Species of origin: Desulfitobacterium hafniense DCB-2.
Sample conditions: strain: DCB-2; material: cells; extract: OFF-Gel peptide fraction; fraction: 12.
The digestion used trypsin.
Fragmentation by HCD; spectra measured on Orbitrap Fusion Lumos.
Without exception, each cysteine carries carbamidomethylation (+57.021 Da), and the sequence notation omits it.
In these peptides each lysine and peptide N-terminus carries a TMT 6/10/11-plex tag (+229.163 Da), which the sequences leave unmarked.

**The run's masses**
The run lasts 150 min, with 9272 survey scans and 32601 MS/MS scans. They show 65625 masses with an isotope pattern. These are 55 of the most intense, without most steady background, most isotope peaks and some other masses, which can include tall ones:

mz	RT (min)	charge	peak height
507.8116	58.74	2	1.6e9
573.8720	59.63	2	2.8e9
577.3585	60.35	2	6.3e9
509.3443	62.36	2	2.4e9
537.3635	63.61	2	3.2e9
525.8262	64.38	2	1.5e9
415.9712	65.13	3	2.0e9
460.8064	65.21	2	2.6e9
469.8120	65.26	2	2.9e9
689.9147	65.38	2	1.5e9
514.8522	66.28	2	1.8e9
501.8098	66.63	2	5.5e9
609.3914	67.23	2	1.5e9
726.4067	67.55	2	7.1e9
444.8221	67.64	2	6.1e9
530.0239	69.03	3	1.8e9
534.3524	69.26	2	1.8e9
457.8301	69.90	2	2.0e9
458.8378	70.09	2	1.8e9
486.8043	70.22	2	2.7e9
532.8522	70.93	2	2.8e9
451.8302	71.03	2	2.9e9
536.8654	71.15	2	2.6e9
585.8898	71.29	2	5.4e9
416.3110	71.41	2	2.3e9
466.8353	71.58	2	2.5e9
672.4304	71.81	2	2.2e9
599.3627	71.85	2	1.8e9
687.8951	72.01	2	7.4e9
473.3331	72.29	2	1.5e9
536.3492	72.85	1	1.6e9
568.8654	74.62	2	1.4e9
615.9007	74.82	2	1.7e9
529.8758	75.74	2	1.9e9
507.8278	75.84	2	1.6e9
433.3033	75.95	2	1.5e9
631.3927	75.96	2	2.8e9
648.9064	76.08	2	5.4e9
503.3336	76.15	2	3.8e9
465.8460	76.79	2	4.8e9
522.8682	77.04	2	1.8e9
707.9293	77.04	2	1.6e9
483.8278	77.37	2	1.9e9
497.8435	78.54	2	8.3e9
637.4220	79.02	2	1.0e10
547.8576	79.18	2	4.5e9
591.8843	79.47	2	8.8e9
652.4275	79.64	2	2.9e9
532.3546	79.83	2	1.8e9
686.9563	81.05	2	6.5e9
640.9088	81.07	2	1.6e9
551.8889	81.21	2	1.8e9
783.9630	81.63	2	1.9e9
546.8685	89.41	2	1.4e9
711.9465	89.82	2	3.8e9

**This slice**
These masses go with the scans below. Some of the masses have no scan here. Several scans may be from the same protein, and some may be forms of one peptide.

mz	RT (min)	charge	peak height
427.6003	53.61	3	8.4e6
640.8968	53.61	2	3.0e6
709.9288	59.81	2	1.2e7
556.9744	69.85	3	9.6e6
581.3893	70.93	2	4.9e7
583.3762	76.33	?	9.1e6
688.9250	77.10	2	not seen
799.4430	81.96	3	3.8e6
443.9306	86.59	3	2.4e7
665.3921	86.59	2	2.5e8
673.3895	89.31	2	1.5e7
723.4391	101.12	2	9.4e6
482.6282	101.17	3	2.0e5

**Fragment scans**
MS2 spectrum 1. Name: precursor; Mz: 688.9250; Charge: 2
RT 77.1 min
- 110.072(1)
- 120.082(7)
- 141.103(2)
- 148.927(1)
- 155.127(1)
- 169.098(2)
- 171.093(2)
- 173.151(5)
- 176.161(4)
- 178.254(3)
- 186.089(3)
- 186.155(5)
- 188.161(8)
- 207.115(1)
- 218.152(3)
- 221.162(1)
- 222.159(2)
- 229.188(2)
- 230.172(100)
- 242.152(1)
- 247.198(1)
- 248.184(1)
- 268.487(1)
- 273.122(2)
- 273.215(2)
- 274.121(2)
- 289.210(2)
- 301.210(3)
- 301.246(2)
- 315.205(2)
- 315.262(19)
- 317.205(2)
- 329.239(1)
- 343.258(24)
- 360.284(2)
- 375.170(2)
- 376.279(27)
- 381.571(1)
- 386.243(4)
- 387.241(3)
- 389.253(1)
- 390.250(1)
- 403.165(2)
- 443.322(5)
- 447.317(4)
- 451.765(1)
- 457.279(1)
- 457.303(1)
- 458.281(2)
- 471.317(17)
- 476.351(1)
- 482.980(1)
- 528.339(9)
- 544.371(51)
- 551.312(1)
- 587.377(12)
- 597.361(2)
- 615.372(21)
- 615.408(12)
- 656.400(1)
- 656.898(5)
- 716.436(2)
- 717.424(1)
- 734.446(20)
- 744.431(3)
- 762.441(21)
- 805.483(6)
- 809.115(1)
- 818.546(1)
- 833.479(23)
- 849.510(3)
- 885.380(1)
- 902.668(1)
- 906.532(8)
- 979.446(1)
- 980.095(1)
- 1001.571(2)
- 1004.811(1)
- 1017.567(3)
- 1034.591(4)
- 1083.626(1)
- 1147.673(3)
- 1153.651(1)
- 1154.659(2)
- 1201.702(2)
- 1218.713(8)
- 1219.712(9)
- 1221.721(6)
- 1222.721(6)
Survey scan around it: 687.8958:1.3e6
Peptide matches:
1. LQGSFAPAK (prob. 0.99)
Source protein: YdjG (Dhaf_3076, B8G038)
Fragment ions: [(230.172, "intact tag"), (544.371, "y3"), (376.279, "y1"), (343.258, "b1"), (833.479, "b6"), (762.441, "b5"), (615.372, "b4"), (734.446, "a5"), (315.262, "a1"), (471.317, "b2"), (587.377, "a4"), (615.408, "y4"), (528.339, "b3"), (906.532, "y7"), (120.082, "immonium F"), (805.483, "a6"), (443.322, "a2"), (447.317, "y2"), (1034.591, "y8"), (744.431, "b5-H2O"), (1017.567, "y8-NH3"), (186.089, "int QG"), (849.510, "y6"), (597.361, "b4-H2O"), (273.122, "int QGS"), (1001.571, "b8"), (169.098, "int AP"), (141.103, "int AP-CO")]

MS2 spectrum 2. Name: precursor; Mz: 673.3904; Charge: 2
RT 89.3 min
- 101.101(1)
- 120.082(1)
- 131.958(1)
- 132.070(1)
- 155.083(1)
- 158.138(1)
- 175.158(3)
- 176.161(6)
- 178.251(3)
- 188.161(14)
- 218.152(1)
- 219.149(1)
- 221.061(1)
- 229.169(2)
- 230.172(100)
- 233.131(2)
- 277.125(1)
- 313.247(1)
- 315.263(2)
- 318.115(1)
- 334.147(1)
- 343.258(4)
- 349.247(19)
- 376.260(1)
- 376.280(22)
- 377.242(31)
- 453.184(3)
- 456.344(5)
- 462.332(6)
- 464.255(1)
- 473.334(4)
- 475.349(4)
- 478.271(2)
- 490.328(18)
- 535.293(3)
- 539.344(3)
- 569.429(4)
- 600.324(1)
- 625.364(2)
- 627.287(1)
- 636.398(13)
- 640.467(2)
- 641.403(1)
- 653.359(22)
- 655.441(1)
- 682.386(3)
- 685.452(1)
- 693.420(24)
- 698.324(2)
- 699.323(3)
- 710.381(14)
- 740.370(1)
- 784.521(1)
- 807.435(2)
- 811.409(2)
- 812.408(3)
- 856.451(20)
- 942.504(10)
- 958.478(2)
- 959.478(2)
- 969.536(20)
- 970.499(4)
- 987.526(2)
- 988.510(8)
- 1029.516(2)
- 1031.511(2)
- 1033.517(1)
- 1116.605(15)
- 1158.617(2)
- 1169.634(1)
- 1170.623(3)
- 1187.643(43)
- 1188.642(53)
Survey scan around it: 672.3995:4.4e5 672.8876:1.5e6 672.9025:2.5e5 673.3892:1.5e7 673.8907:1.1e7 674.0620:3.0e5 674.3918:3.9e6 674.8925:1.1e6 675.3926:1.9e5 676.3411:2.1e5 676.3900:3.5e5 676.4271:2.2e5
Peptide matches:
1. FLM(+31.99)GPYK (prob. 0.90)
Source protein: Trigger factor domain protein (Dhaf_0732, B8FW10)
Fragment ions: [(230.172, "intact tag"), (377.242, "b1"), (693.420, "y4"), (376.280, "y1"), (653.359, "b3"), (856.451, "y5"), (969.536, "y6"), (349.247, "a1"), (490.328, "b2"), (710.381, "b4"), (636.398, "y3"), (942.504, "a6"), (462.332, "a2"), (970.499, "b6"), (682.386, "a4"), (539.344, "y2"), (625.364, "a3"), (807.435, "b5"), (120.082, "immonium F"), (318.115, "int M(+31.99)GP"), (334.147, "int LM(+31.99)G")]

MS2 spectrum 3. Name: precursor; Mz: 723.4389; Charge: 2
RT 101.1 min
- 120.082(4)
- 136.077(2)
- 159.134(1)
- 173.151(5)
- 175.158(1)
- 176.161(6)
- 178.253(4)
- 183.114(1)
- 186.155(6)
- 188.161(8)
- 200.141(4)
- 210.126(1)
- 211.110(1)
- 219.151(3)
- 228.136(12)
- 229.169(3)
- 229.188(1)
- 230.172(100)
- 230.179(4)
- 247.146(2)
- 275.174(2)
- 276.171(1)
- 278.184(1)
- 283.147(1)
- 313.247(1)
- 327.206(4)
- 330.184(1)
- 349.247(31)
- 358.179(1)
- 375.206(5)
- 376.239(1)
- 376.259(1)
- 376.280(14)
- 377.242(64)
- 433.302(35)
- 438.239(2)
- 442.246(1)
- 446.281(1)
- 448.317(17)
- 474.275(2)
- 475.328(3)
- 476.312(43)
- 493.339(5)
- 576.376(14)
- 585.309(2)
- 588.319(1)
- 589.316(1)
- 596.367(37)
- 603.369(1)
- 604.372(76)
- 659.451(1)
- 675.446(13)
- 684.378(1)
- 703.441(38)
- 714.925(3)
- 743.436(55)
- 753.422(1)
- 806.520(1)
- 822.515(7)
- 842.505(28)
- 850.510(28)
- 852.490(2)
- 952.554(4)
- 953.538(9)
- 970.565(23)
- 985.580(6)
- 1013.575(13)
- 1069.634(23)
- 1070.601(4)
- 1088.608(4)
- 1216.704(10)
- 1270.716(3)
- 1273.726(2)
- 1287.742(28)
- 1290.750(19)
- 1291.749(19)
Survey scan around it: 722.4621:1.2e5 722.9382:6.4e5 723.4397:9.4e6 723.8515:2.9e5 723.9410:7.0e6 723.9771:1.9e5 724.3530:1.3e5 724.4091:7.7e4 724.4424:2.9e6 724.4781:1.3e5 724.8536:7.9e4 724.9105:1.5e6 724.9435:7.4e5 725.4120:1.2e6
Peptide matches:
1. FVQVFYGK (prob. 0.99)
Source protein: DUF3893 domain-containing protein (Dhaf_0647, B8FVS6)
Fragment ions: [(230.172, "intact tag"), (604.372, "b3"), (377.242, "b1"), (743.436, "y4"), (476.312, "b2"), (703.441, "b4"), (596.367, "y3"), (433.302, "y2"), (349.247, "a1"), (850.510, "b5"), (842.505, "y5"), (970.565, "y6"), (1069.634, "y7"), (448.317, "a2"), (376.280, "y1"), (576.376, "a3"), (675.446, "a4"), (1013.575, "b6"), (228.136, "int VQ"), (953.538, "y6-NH3"), (822.515, "a5"), (985.580, "a6"), (375.206, "int QVF"), (120.082, "immonium F"), (327.206, "int VQV"), (1070.601, "b7"), (200.141, "int VQ-CO"), (714.925, "prec-NH3++"), (219.151, "int VF-CO"), (136.077, "immonium Y"), (474.275, "int VQVF"), (247.146, "int VF")]

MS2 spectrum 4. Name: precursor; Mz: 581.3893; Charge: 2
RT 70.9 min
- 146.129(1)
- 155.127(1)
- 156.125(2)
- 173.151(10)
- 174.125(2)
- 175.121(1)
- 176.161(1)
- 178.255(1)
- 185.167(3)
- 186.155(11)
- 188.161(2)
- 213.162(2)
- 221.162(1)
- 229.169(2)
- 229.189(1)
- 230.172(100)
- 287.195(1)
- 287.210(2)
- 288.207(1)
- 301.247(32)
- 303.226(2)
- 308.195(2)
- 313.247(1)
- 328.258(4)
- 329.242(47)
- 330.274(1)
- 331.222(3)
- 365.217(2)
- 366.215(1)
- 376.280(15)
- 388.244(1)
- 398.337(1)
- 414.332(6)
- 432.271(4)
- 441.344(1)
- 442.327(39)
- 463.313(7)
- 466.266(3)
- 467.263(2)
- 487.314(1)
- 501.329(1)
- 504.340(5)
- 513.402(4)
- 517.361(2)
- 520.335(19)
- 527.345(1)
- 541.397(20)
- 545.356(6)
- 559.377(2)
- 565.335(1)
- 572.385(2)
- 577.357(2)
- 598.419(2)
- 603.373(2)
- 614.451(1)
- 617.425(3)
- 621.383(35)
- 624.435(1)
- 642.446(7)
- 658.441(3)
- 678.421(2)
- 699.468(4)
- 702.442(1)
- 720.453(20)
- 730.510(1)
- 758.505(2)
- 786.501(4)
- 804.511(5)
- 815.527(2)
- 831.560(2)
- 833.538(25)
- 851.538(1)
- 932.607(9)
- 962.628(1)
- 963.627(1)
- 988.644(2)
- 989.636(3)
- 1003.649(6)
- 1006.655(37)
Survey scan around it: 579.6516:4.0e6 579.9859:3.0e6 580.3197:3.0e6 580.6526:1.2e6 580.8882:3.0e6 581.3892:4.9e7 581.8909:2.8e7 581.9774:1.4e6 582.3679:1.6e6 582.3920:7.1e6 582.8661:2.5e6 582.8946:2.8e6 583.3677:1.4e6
Peptide matches:
1. VLVTGSK (prob. 0.99)
Source protein: NAD-dependent epimerase/dehydratase (Dhaf_0893, B8FY69)
Fragment ions: [(230.172, "intact tag"), (329.242, "b1"), (442.327, "b2"), (621.383, "y4"), (301.247, "a1"), (833.538, "y6"), (541.397, "b3"), (720.453, "y5"), (520.335, "y3"), (376.280, "y1"), (642.446, "b4"), (463.313, "y2"), (414.332, "a2"), (786.501, "b6"), (513.402, "a3"), (699.468, "b5"), (185.167, "int LV-CO"), (603.373, "y4-H2O"), (758.505, "a6"), (572.385, "prec-H2O++"), (213.162, "int LV"), (815.527, "y6-H2O"), (614.451, "a4"), (702.442, "y5-H2O"), (624.435, "b4-H2O")]

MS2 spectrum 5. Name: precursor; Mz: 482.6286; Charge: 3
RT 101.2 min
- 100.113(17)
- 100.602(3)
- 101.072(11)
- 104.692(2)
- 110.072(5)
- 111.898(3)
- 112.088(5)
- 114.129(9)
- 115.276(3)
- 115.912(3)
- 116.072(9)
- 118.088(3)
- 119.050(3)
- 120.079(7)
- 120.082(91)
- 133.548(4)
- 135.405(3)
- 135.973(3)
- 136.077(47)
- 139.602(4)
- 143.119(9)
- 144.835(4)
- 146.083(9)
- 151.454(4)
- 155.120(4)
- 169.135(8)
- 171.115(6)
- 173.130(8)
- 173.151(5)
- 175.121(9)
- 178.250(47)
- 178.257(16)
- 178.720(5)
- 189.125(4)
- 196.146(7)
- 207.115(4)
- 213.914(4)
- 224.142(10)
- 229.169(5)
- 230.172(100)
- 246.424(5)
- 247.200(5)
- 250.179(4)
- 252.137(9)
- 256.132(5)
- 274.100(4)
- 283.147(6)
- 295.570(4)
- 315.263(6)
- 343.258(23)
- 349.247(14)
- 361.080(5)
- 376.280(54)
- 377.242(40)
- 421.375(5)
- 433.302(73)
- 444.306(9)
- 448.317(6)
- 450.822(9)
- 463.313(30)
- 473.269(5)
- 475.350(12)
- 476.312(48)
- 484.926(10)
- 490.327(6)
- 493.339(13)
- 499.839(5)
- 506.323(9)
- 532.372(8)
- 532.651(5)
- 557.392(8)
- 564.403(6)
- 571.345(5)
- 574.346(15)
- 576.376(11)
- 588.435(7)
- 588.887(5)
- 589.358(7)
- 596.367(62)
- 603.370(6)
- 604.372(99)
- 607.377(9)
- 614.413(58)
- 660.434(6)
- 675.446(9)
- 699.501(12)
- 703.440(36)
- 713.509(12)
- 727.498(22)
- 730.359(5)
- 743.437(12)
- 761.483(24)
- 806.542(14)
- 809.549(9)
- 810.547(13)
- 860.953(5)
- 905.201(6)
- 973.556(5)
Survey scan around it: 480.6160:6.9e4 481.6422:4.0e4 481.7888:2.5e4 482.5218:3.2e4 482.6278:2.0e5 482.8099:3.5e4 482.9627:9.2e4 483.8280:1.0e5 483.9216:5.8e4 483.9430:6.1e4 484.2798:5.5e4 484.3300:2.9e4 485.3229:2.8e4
The same neutral mass as scan 3, at another charge and at about the same time. Shared peaks include that scan's b1, b2, b3, b4, y1, y2, y3 and y4.
Peptide matches:
1. FVQVFYGK (prob. 0.99)
Source protein: DUF3893 domain-containing protein (Dhaf_0647, B8FVS6)
Fragment ions: [(230.172, "intact tag"), (604.372, "b3"), (120.082, "immonium F"), (433.302, "y2"), (596.367, "y3"), (376.280, "y1"), (476.312, "b2"), (136.077, "immonium Y"), (377.242, "b1"), (703.440, "b4"), (349.247, "a1"), (743.437, "y4"), (576.376, "a3"), (101.072, "immonium Q"), (675.446, "a4"), (448.317, "a2")]

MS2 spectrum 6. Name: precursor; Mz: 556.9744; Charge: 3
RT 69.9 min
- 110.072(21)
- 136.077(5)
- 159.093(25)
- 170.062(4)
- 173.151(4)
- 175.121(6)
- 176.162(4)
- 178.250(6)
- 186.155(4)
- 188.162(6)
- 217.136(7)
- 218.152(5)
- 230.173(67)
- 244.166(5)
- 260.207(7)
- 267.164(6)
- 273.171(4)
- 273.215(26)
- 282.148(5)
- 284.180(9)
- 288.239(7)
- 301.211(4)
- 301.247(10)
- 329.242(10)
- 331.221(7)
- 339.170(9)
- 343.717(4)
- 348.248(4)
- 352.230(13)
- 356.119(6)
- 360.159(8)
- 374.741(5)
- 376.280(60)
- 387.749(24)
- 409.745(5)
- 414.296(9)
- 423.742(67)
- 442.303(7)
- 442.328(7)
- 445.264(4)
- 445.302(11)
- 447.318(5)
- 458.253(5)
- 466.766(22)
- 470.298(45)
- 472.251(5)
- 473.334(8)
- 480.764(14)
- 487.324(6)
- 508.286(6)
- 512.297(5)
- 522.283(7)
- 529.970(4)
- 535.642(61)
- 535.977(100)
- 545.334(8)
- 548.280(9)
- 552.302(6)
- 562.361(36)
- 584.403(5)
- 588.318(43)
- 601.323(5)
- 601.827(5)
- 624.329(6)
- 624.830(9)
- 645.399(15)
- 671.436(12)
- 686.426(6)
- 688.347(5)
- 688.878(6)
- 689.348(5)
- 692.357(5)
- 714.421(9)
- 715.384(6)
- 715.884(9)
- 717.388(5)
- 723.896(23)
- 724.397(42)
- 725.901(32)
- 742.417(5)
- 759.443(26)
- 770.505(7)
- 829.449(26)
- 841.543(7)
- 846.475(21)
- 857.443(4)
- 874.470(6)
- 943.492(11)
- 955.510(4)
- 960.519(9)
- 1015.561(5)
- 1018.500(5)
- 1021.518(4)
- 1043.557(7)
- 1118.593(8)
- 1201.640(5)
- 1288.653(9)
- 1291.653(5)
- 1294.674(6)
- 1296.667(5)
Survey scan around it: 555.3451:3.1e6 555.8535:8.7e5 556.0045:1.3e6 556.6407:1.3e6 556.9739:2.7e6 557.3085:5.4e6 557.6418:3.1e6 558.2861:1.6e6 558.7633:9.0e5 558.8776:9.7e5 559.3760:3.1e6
Peptide matches:
1. TRPFDNM(+15.99)WK (prob. 0.99)
Source protein: DUF3893 domain-containing protein (Dhaf_0647, B8FVS6)
Fragment ions: [(535.977, "prec-CH4SO+++ isotope"), (230.173, "intact tag"), (423.742, "b5++"), (535.642, "prec-CH4SO+++"), (376.280, "y1"), (470.298, "b2-NH3"), (562.361, "y2"), (829.449, "b5-NH3"), (759.443, "y4-CH4SO"), (159.093, "immonium W"), (846.475, "b5"), (645.399, "y3-CH4SO"), (480.764, "b6++"), (943.492, "b6-NH3"), (284.180, "b3-NH3++"), (960.519, "b6"), (714.421, "b4-NH3"), (545.334, "y2-NH3"), (360.159, "int PFD"), (1118.593, "y7-CH4SO"), (331.221, "b1"), (1043.557, "b7-CH4SO"), (487.324, "b2"), (874.470, "y5-CH4SO"), (244.166, "b2++"), (472.251, "b6-NH3++"), (273.171, "y2-NH3++")]

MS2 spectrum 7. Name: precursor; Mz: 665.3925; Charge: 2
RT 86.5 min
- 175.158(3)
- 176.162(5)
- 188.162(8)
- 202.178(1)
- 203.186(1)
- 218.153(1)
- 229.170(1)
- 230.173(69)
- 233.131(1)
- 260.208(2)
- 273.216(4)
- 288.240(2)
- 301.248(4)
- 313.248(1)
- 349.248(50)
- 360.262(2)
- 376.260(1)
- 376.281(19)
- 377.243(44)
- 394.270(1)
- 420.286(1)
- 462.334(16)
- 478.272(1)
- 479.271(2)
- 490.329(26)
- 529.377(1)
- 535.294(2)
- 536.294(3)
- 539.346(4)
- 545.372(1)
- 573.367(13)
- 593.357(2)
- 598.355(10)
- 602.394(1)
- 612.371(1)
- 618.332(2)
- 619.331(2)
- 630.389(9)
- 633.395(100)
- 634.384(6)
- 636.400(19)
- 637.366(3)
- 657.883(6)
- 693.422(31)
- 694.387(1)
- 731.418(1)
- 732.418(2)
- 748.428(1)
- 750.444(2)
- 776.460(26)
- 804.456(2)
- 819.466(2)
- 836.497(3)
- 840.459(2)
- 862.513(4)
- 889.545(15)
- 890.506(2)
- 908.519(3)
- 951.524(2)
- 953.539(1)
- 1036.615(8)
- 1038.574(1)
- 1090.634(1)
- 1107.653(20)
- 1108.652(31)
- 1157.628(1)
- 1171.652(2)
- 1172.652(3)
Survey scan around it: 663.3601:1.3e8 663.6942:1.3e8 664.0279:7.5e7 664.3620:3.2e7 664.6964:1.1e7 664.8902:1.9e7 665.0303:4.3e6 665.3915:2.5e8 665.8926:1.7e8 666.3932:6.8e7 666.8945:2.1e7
Against scan 2, the neutral mass is about 16.00 Da lighter. Recurring here: scan 2's b1, b2, y1, y2, y3 and y4. Shifted by that mass: that scan's b3 to 637.366, b4 to 694.387, y5 to 840.459, y6 to 953.539.
Peptide matches:
1. FLM(+15.99)GPYK (prob. 0.99)
Source protein: Trigger factor domain protein (Dhaf_0732, B8FW10)
Fragment ions: [(633.395, "prec-CH4SO++"), (230.173, "intact tag"), (349.248, "a1"), (377.243, "b1"), (693.422, "y4"), (776.460, "y5-CH4SO"), (490.329, "b2"), (376.281, "y1"), (636.400, "y3"), (462.334, "a2"), (889.545, "y6-CH4SO"), (573.367, "b3-CH4SO"), (630.389, "b4-CH4SO"), (539.346, "y2"), (637.366, "b3"), (890.506, "b6-CH4SO"), (840.459, "y5"), (953.539, "y6"), (694.387, "b4")]

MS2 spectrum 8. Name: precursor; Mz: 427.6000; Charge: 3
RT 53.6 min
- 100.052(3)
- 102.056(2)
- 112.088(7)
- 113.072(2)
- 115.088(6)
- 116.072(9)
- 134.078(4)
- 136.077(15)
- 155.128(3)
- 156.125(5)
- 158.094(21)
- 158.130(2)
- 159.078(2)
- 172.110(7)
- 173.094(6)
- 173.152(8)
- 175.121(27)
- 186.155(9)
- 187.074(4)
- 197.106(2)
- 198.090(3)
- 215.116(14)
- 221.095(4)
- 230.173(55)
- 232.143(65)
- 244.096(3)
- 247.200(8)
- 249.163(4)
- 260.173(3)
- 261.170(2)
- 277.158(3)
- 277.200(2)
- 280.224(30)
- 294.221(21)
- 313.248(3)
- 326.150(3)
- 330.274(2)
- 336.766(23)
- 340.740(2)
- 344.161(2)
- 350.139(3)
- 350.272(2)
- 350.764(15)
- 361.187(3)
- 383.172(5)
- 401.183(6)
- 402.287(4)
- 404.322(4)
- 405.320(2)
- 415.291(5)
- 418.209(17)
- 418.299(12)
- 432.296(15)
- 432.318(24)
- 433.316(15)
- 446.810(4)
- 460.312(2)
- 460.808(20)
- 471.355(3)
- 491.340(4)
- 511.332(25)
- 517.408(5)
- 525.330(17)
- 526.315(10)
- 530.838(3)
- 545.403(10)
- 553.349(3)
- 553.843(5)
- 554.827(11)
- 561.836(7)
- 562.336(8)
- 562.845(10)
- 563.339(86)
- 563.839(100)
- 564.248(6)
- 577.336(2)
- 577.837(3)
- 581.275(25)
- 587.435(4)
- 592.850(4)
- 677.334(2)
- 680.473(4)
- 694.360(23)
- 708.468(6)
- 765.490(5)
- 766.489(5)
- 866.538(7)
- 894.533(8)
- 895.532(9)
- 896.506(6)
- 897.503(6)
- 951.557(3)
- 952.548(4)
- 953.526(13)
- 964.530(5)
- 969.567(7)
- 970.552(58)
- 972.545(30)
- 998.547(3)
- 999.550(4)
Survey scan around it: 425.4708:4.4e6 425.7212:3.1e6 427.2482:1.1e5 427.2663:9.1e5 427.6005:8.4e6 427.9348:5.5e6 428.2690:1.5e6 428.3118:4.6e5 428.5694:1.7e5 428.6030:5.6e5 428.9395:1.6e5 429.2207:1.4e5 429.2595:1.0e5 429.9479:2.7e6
Peptide matches:
1. KIYGEGR (prob. 0.99)
Source protein: NAD-dependent epimerase/dehydratase (Dhaf_0893, B8FY69)
Fragment ions: [(232.143, "y2"), (230.173, "intact tag"), (175.121, "y1"), (581.275, "y5"), (694.360, "y6"), (158.094, "y1-NH3"), (294.221, "b1++"), (460.808, "b4++"), (418.209, "y4"), (525.330, "b5++"), (136.077, "immonium Y"), (350.764, "b2++"), (432.296, "b3++"), (215.116, "y2-NH3"), (112.088, "immonium R-NH3"), (401.183, "y4-NH3"), (564.248, "y5-NH3"), (553.843, "b6++"), (587.435, "b1"), (350.139, "int YGE"), (361.187, "y3"), (244.096, "int GEG"), (102.056, "immonium E"), (677.334, "y6-NH3"), (344.161, "y3-NH3")]

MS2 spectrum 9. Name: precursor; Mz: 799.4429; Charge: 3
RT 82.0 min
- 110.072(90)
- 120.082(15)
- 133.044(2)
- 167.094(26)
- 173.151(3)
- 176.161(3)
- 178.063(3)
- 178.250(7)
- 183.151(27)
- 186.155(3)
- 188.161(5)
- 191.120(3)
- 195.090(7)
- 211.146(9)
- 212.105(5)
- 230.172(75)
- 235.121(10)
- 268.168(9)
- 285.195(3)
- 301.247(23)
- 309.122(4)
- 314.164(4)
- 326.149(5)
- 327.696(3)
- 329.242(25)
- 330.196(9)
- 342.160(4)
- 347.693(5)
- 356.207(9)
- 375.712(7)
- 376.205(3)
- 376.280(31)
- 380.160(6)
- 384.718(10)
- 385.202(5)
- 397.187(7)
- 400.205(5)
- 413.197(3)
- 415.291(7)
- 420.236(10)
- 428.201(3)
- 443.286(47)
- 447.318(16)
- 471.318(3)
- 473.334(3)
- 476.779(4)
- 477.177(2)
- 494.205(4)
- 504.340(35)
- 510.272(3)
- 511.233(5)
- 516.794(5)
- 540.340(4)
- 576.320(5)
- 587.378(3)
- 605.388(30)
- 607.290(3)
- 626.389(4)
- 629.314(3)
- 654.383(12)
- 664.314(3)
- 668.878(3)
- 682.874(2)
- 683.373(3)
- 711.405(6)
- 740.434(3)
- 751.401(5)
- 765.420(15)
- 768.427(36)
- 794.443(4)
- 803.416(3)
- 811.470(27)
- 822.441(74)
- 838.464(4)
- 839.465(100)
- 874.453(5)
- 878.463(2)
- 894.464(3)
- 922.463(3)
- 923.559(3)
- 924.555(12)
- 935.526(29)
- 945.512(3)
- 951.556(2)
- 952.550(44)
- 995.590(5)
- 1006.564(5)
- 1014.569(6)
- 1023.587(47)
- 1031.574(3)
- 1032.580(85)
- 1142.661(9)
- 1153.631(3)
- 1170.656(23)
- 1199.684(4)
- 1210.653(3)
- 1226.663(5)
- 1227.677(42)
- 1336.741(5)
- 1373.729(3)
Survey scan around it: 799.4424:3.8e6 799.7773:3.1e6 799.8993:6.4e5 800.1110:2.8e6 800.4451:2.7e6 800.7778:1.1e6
Peptide matches:
1. VNPNGGAIAFGHPLGCTGAK (prob. 0.99)
Source protein: Acetyl-CoA acetyltransferase (Dhaf_4531, B8FWN4)
Fragment ions: [(839.465, "b7"), (110.072, "immonium H"), (1032.580, "y8"), (230.172, "intact tag"), (822.441, "y6"), (1023.587, "b9"), (443.286, "b2"), (952.550, "b8"), (1227.677, "b11"), (768.427, "b6"), (504.340, "y3"), (376.280, "y1"), (605.388, "y4"), (935.526, "y7"), (183.151, "int PL-CO"), (811.470, "a7"), (167.094, "int GH-CO"), (329.242, "b1"), (1170.656, "b10"), (301.247, "a1"), (447.318, "y2"), (765.420, "y5"), (120.082, "immonium F"), (654.383, "b4"), (924.555, "a8"), (235.121, "int HP"), (1142.661, "a10"), (268.168, "int PLG"), (211.146, "int PL"), (195.090, "int GH"), (415.291, "a2"), (397.187, "int PNGGA"), (711.405, "b5"), (1014.569, "y8-H2O"), (212.105, "int NP"), (751.401, "b6-NH3"), (1226.663, "y10"), (576.320, "y9-H2O++"), (1006.564, "b9-NH3"), (516.794, "y8++"), (326.149, "int NPN"), (995.590, "a9"), (342.160, "int FGH"), (626.389, "a4"), (1199.684, "a11"), (540.340, "b3"), (1210.653, "b11-NH3"), (740.434, "a6"), (510.272, "int PNGGAI"), (428.201, "int PLGC"), (1153.631, "b10-NH3"), (413.197, "int AFGH"), (587.378, "y4-H2O"), (683.373, "b12++ isotope"), (1373.729, "y11"), (682.874, "b12++"), (133.044, "immonium C(cam)")]

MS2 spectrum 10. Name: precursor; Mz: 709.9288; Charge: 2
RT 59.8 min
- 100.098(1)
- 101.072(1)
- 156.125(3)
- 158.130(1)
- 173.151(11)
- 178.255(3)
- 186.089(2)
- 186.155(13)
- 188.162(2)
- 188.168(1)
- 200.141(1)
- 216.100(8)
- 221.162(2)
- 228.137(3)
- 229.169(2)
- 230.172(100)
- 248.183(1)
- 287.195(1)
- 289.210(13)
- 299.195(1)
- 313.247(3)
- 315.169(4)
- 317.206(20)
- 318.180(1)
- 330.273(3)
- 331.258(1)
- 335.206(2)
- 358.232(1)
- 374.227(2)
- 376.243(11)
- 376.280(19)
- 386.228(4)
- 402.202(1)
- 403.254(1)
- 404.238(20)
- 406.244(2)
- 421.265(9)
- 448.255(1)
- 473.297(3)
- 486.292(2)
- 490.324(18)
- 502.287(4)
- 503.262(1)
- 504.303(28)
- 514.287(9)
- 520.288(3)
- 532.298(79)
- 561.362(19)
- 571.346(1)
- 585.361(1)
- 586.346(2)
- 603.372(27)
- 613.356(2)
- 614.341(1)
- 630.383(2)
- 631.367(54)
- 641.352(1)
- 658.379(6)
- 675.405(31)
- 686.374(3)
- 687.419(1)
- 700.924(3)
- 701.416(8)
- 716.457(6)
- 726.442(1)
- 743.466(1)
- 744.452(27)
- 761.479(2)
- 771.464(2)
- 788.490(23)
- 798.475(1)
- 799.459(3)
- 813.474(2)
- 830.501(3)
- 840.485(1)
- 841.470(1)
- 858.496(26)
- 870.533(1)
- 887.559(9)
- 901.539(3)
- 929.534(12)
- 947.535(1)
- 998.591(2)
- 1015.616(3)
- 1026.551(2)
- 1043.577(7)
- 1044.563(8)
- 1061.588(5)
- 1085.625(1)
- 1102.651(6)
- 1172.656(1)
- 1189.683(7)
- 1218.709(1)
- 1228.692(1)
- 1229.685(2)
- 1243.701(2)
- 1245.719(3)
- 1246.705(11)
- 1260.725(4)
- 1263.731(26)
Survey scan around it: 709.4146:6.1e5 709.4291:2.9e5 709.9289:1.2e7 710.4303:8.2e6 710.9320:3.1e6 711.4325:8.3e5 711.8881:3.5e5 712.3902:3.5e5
Peptide matches:
1. SSQVINANK (prob. 0.99)
Source protein: Uncharacterized protein (Dhaf_2784, B8FX89)
Fragment ions: [(230.172, "intact tag"), (532.298, "b3"), (631.367, "b4"), (675.405, "y4"), (504.303, "a3"), (603.372, "a4"), (744.452, "b5"), (858.496, "b6"), (788.490, "y5"), (404.238, "b2"), (317.206, "b1"), (376.280, "y1"), (561.362, "y3"), (490.324, "y2"), (289.210, "a1"), (929.534, "b7"), (376.243, "a2"), (514.287, "b3-H2O"), (887.559, "y6"), (701.416, "prec-NH3++"), (216.100, "int SQ"), (1043.577, "b8"), (716.457, "a5"), (658.379, "y4-NH3"), (1102.651, "y8"), (386.228, "b2-H2O"), (315.169, "int SQV"), (473.297, "y2-NH3"), (228.137, "int QV"), (830.501, "a6"), (901.539, "a7"), (1015.616, "y7"), (700.924, "prec-H2O++"), (771.464, "y5-NH3"), (186.089, "int NA"), (613.356, "b4-H2O"), (1026.551, "b8-NH3"), (998.591, "y7-NH3"), (101.072, "immonium Q"), (870.533, "y6-NH3"), (614.341, "b4-NH3"), (1085.625, "y8-NH3"), (726.442, "b5-H2O"), (200.141, "int QV-CO"), (841.470, "b6-NH3"), (840.485, "b6-H2O")]

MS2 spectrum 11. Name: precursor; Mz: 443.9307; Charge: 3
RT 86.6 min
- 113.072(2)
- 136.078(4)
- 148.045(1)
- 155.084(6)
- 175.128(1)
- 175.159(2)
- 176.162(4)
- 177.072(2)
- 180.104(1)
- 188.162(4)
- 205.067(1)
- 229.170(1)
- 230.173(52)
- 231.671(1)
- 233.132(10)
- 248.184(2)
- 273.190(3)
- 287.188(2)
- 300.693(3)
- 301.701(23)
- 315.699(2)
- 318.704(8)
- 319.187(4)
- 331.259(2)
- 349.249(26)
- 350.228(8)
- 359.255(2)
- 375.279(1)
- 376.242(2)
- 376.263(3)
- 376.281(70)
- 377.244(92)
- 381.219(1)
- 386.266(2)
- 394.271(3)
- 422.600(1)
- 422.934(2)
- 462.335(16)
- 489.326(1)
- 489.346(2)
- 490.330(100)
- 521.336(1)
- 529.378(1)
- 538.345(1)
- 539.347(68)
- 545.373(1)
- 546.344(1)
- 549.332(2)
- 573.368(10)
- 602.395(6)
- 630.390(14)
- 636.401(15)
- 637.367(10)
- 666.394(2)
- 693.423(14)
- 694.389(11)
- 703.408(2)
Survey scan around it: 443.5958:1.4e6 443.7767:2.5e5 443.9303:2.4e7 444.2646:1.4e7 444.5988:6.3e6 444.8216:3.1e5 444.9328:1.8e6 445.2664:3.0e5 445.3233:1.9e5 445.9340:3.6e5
The same neutral mass as scan 7, in a different charge state and at about the same time. Recurring here: that scan's b1, b2, b3, b4, y1, y2, y3 and y4.
Peptide matches:
1. FLM(+15.99)GPYK (prob. 0.99)
Source protein: Trigger factor domain protein (Dhaf_0732, B8FW10)
Fragment ions: [(490.330, "b2"), (377.244, "b1"), (376.281, "y1"), (539.347, "y2"), (230.173, "intact tag"), (349.249, "a1"), (462.335, "a2"), (636.401, "y3"), (630.390, "b4-CH4SO"), (693.423, "y4"), (694.389, "b4"), (573.368, "b3-CH4SO"), (637.367, "b3"), (318.704, "y3++"), (155.084, "int GP"), (136.078, "immonium Y"), (177.072, "int M(+15.99)G-CO"), (666.394, "a4"), (359.255, "y1-NH3"), (422.934, "prec-CH4SO+++ isotope"), (422.600, "prec-CH4SO+++"), (521.336, "y2-H2O"), (205.067, "int M(+15.99)G")]

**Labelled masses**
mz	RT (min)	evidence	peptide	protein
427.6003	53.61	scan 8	KIYGEGR	NAD-dependent epimerase/dehydratase (B8FY69)
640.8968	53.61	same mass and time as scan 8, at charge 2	KIYGEGR	NAD-dependent epimerase/dehydratase (B8FY69)
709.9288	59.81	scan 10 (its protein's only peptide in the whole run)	SSQVINANK	Uncharacterized protein (B8FX89) (rests on one peptide)
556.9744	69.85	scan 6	TRPFDNM(+15.99)WK	DUF3893 domain-containing protein (B8FVS6)
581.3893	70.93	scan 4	VLVTGSK	NAD-dependent epimerase/dehydratase (B8FY69)
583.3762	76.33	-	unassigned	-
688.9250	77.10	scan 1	LQGSFAPAK	YdjG (B8G038)
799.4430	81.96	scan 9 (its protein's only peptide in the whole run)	VNPNGGAIAFGHPLGCTGAK	Acetyl-CoA acetyltransferase (B8FWN4) (rests on one peptide)
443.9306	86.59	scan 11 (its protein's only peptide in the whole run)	FLM(+15.99)GPYK	Trigger factor domain protein (B8FW10) (rests on one peptide)
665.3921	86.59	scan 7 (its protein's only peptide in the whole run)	FLM(+15.99)GPYK	Trigger factor domain protein (B8FW10) (rests on one peptide)
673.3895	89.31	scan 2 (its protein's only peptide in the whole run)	FLM(+31.99)GPYK	Trigger factor domain protein (B8FW10) (rests on one peptide)
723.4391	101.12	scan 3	FVQVFYGK	DUF3893 domain-containing protein (B8FVS6)
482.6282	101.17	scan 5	FVQVFYGK	DUF3893 domain-containing protein (B8FVS6)

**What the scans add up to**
- Scans 3, 5 and 6: 2 peptides of DUF3893 domain-containing protein (Dhaf_0647, B8FVS6). These scans cover residues 167-174 and 616-624 of its 854 residues.
- Scans 4 and 8: 2 peptides of NAD-dependent epimerase/dehydratase (Dhaf_0893, B8FY69). These scans cover residues 4-10 and 300-306 of its 306 residues.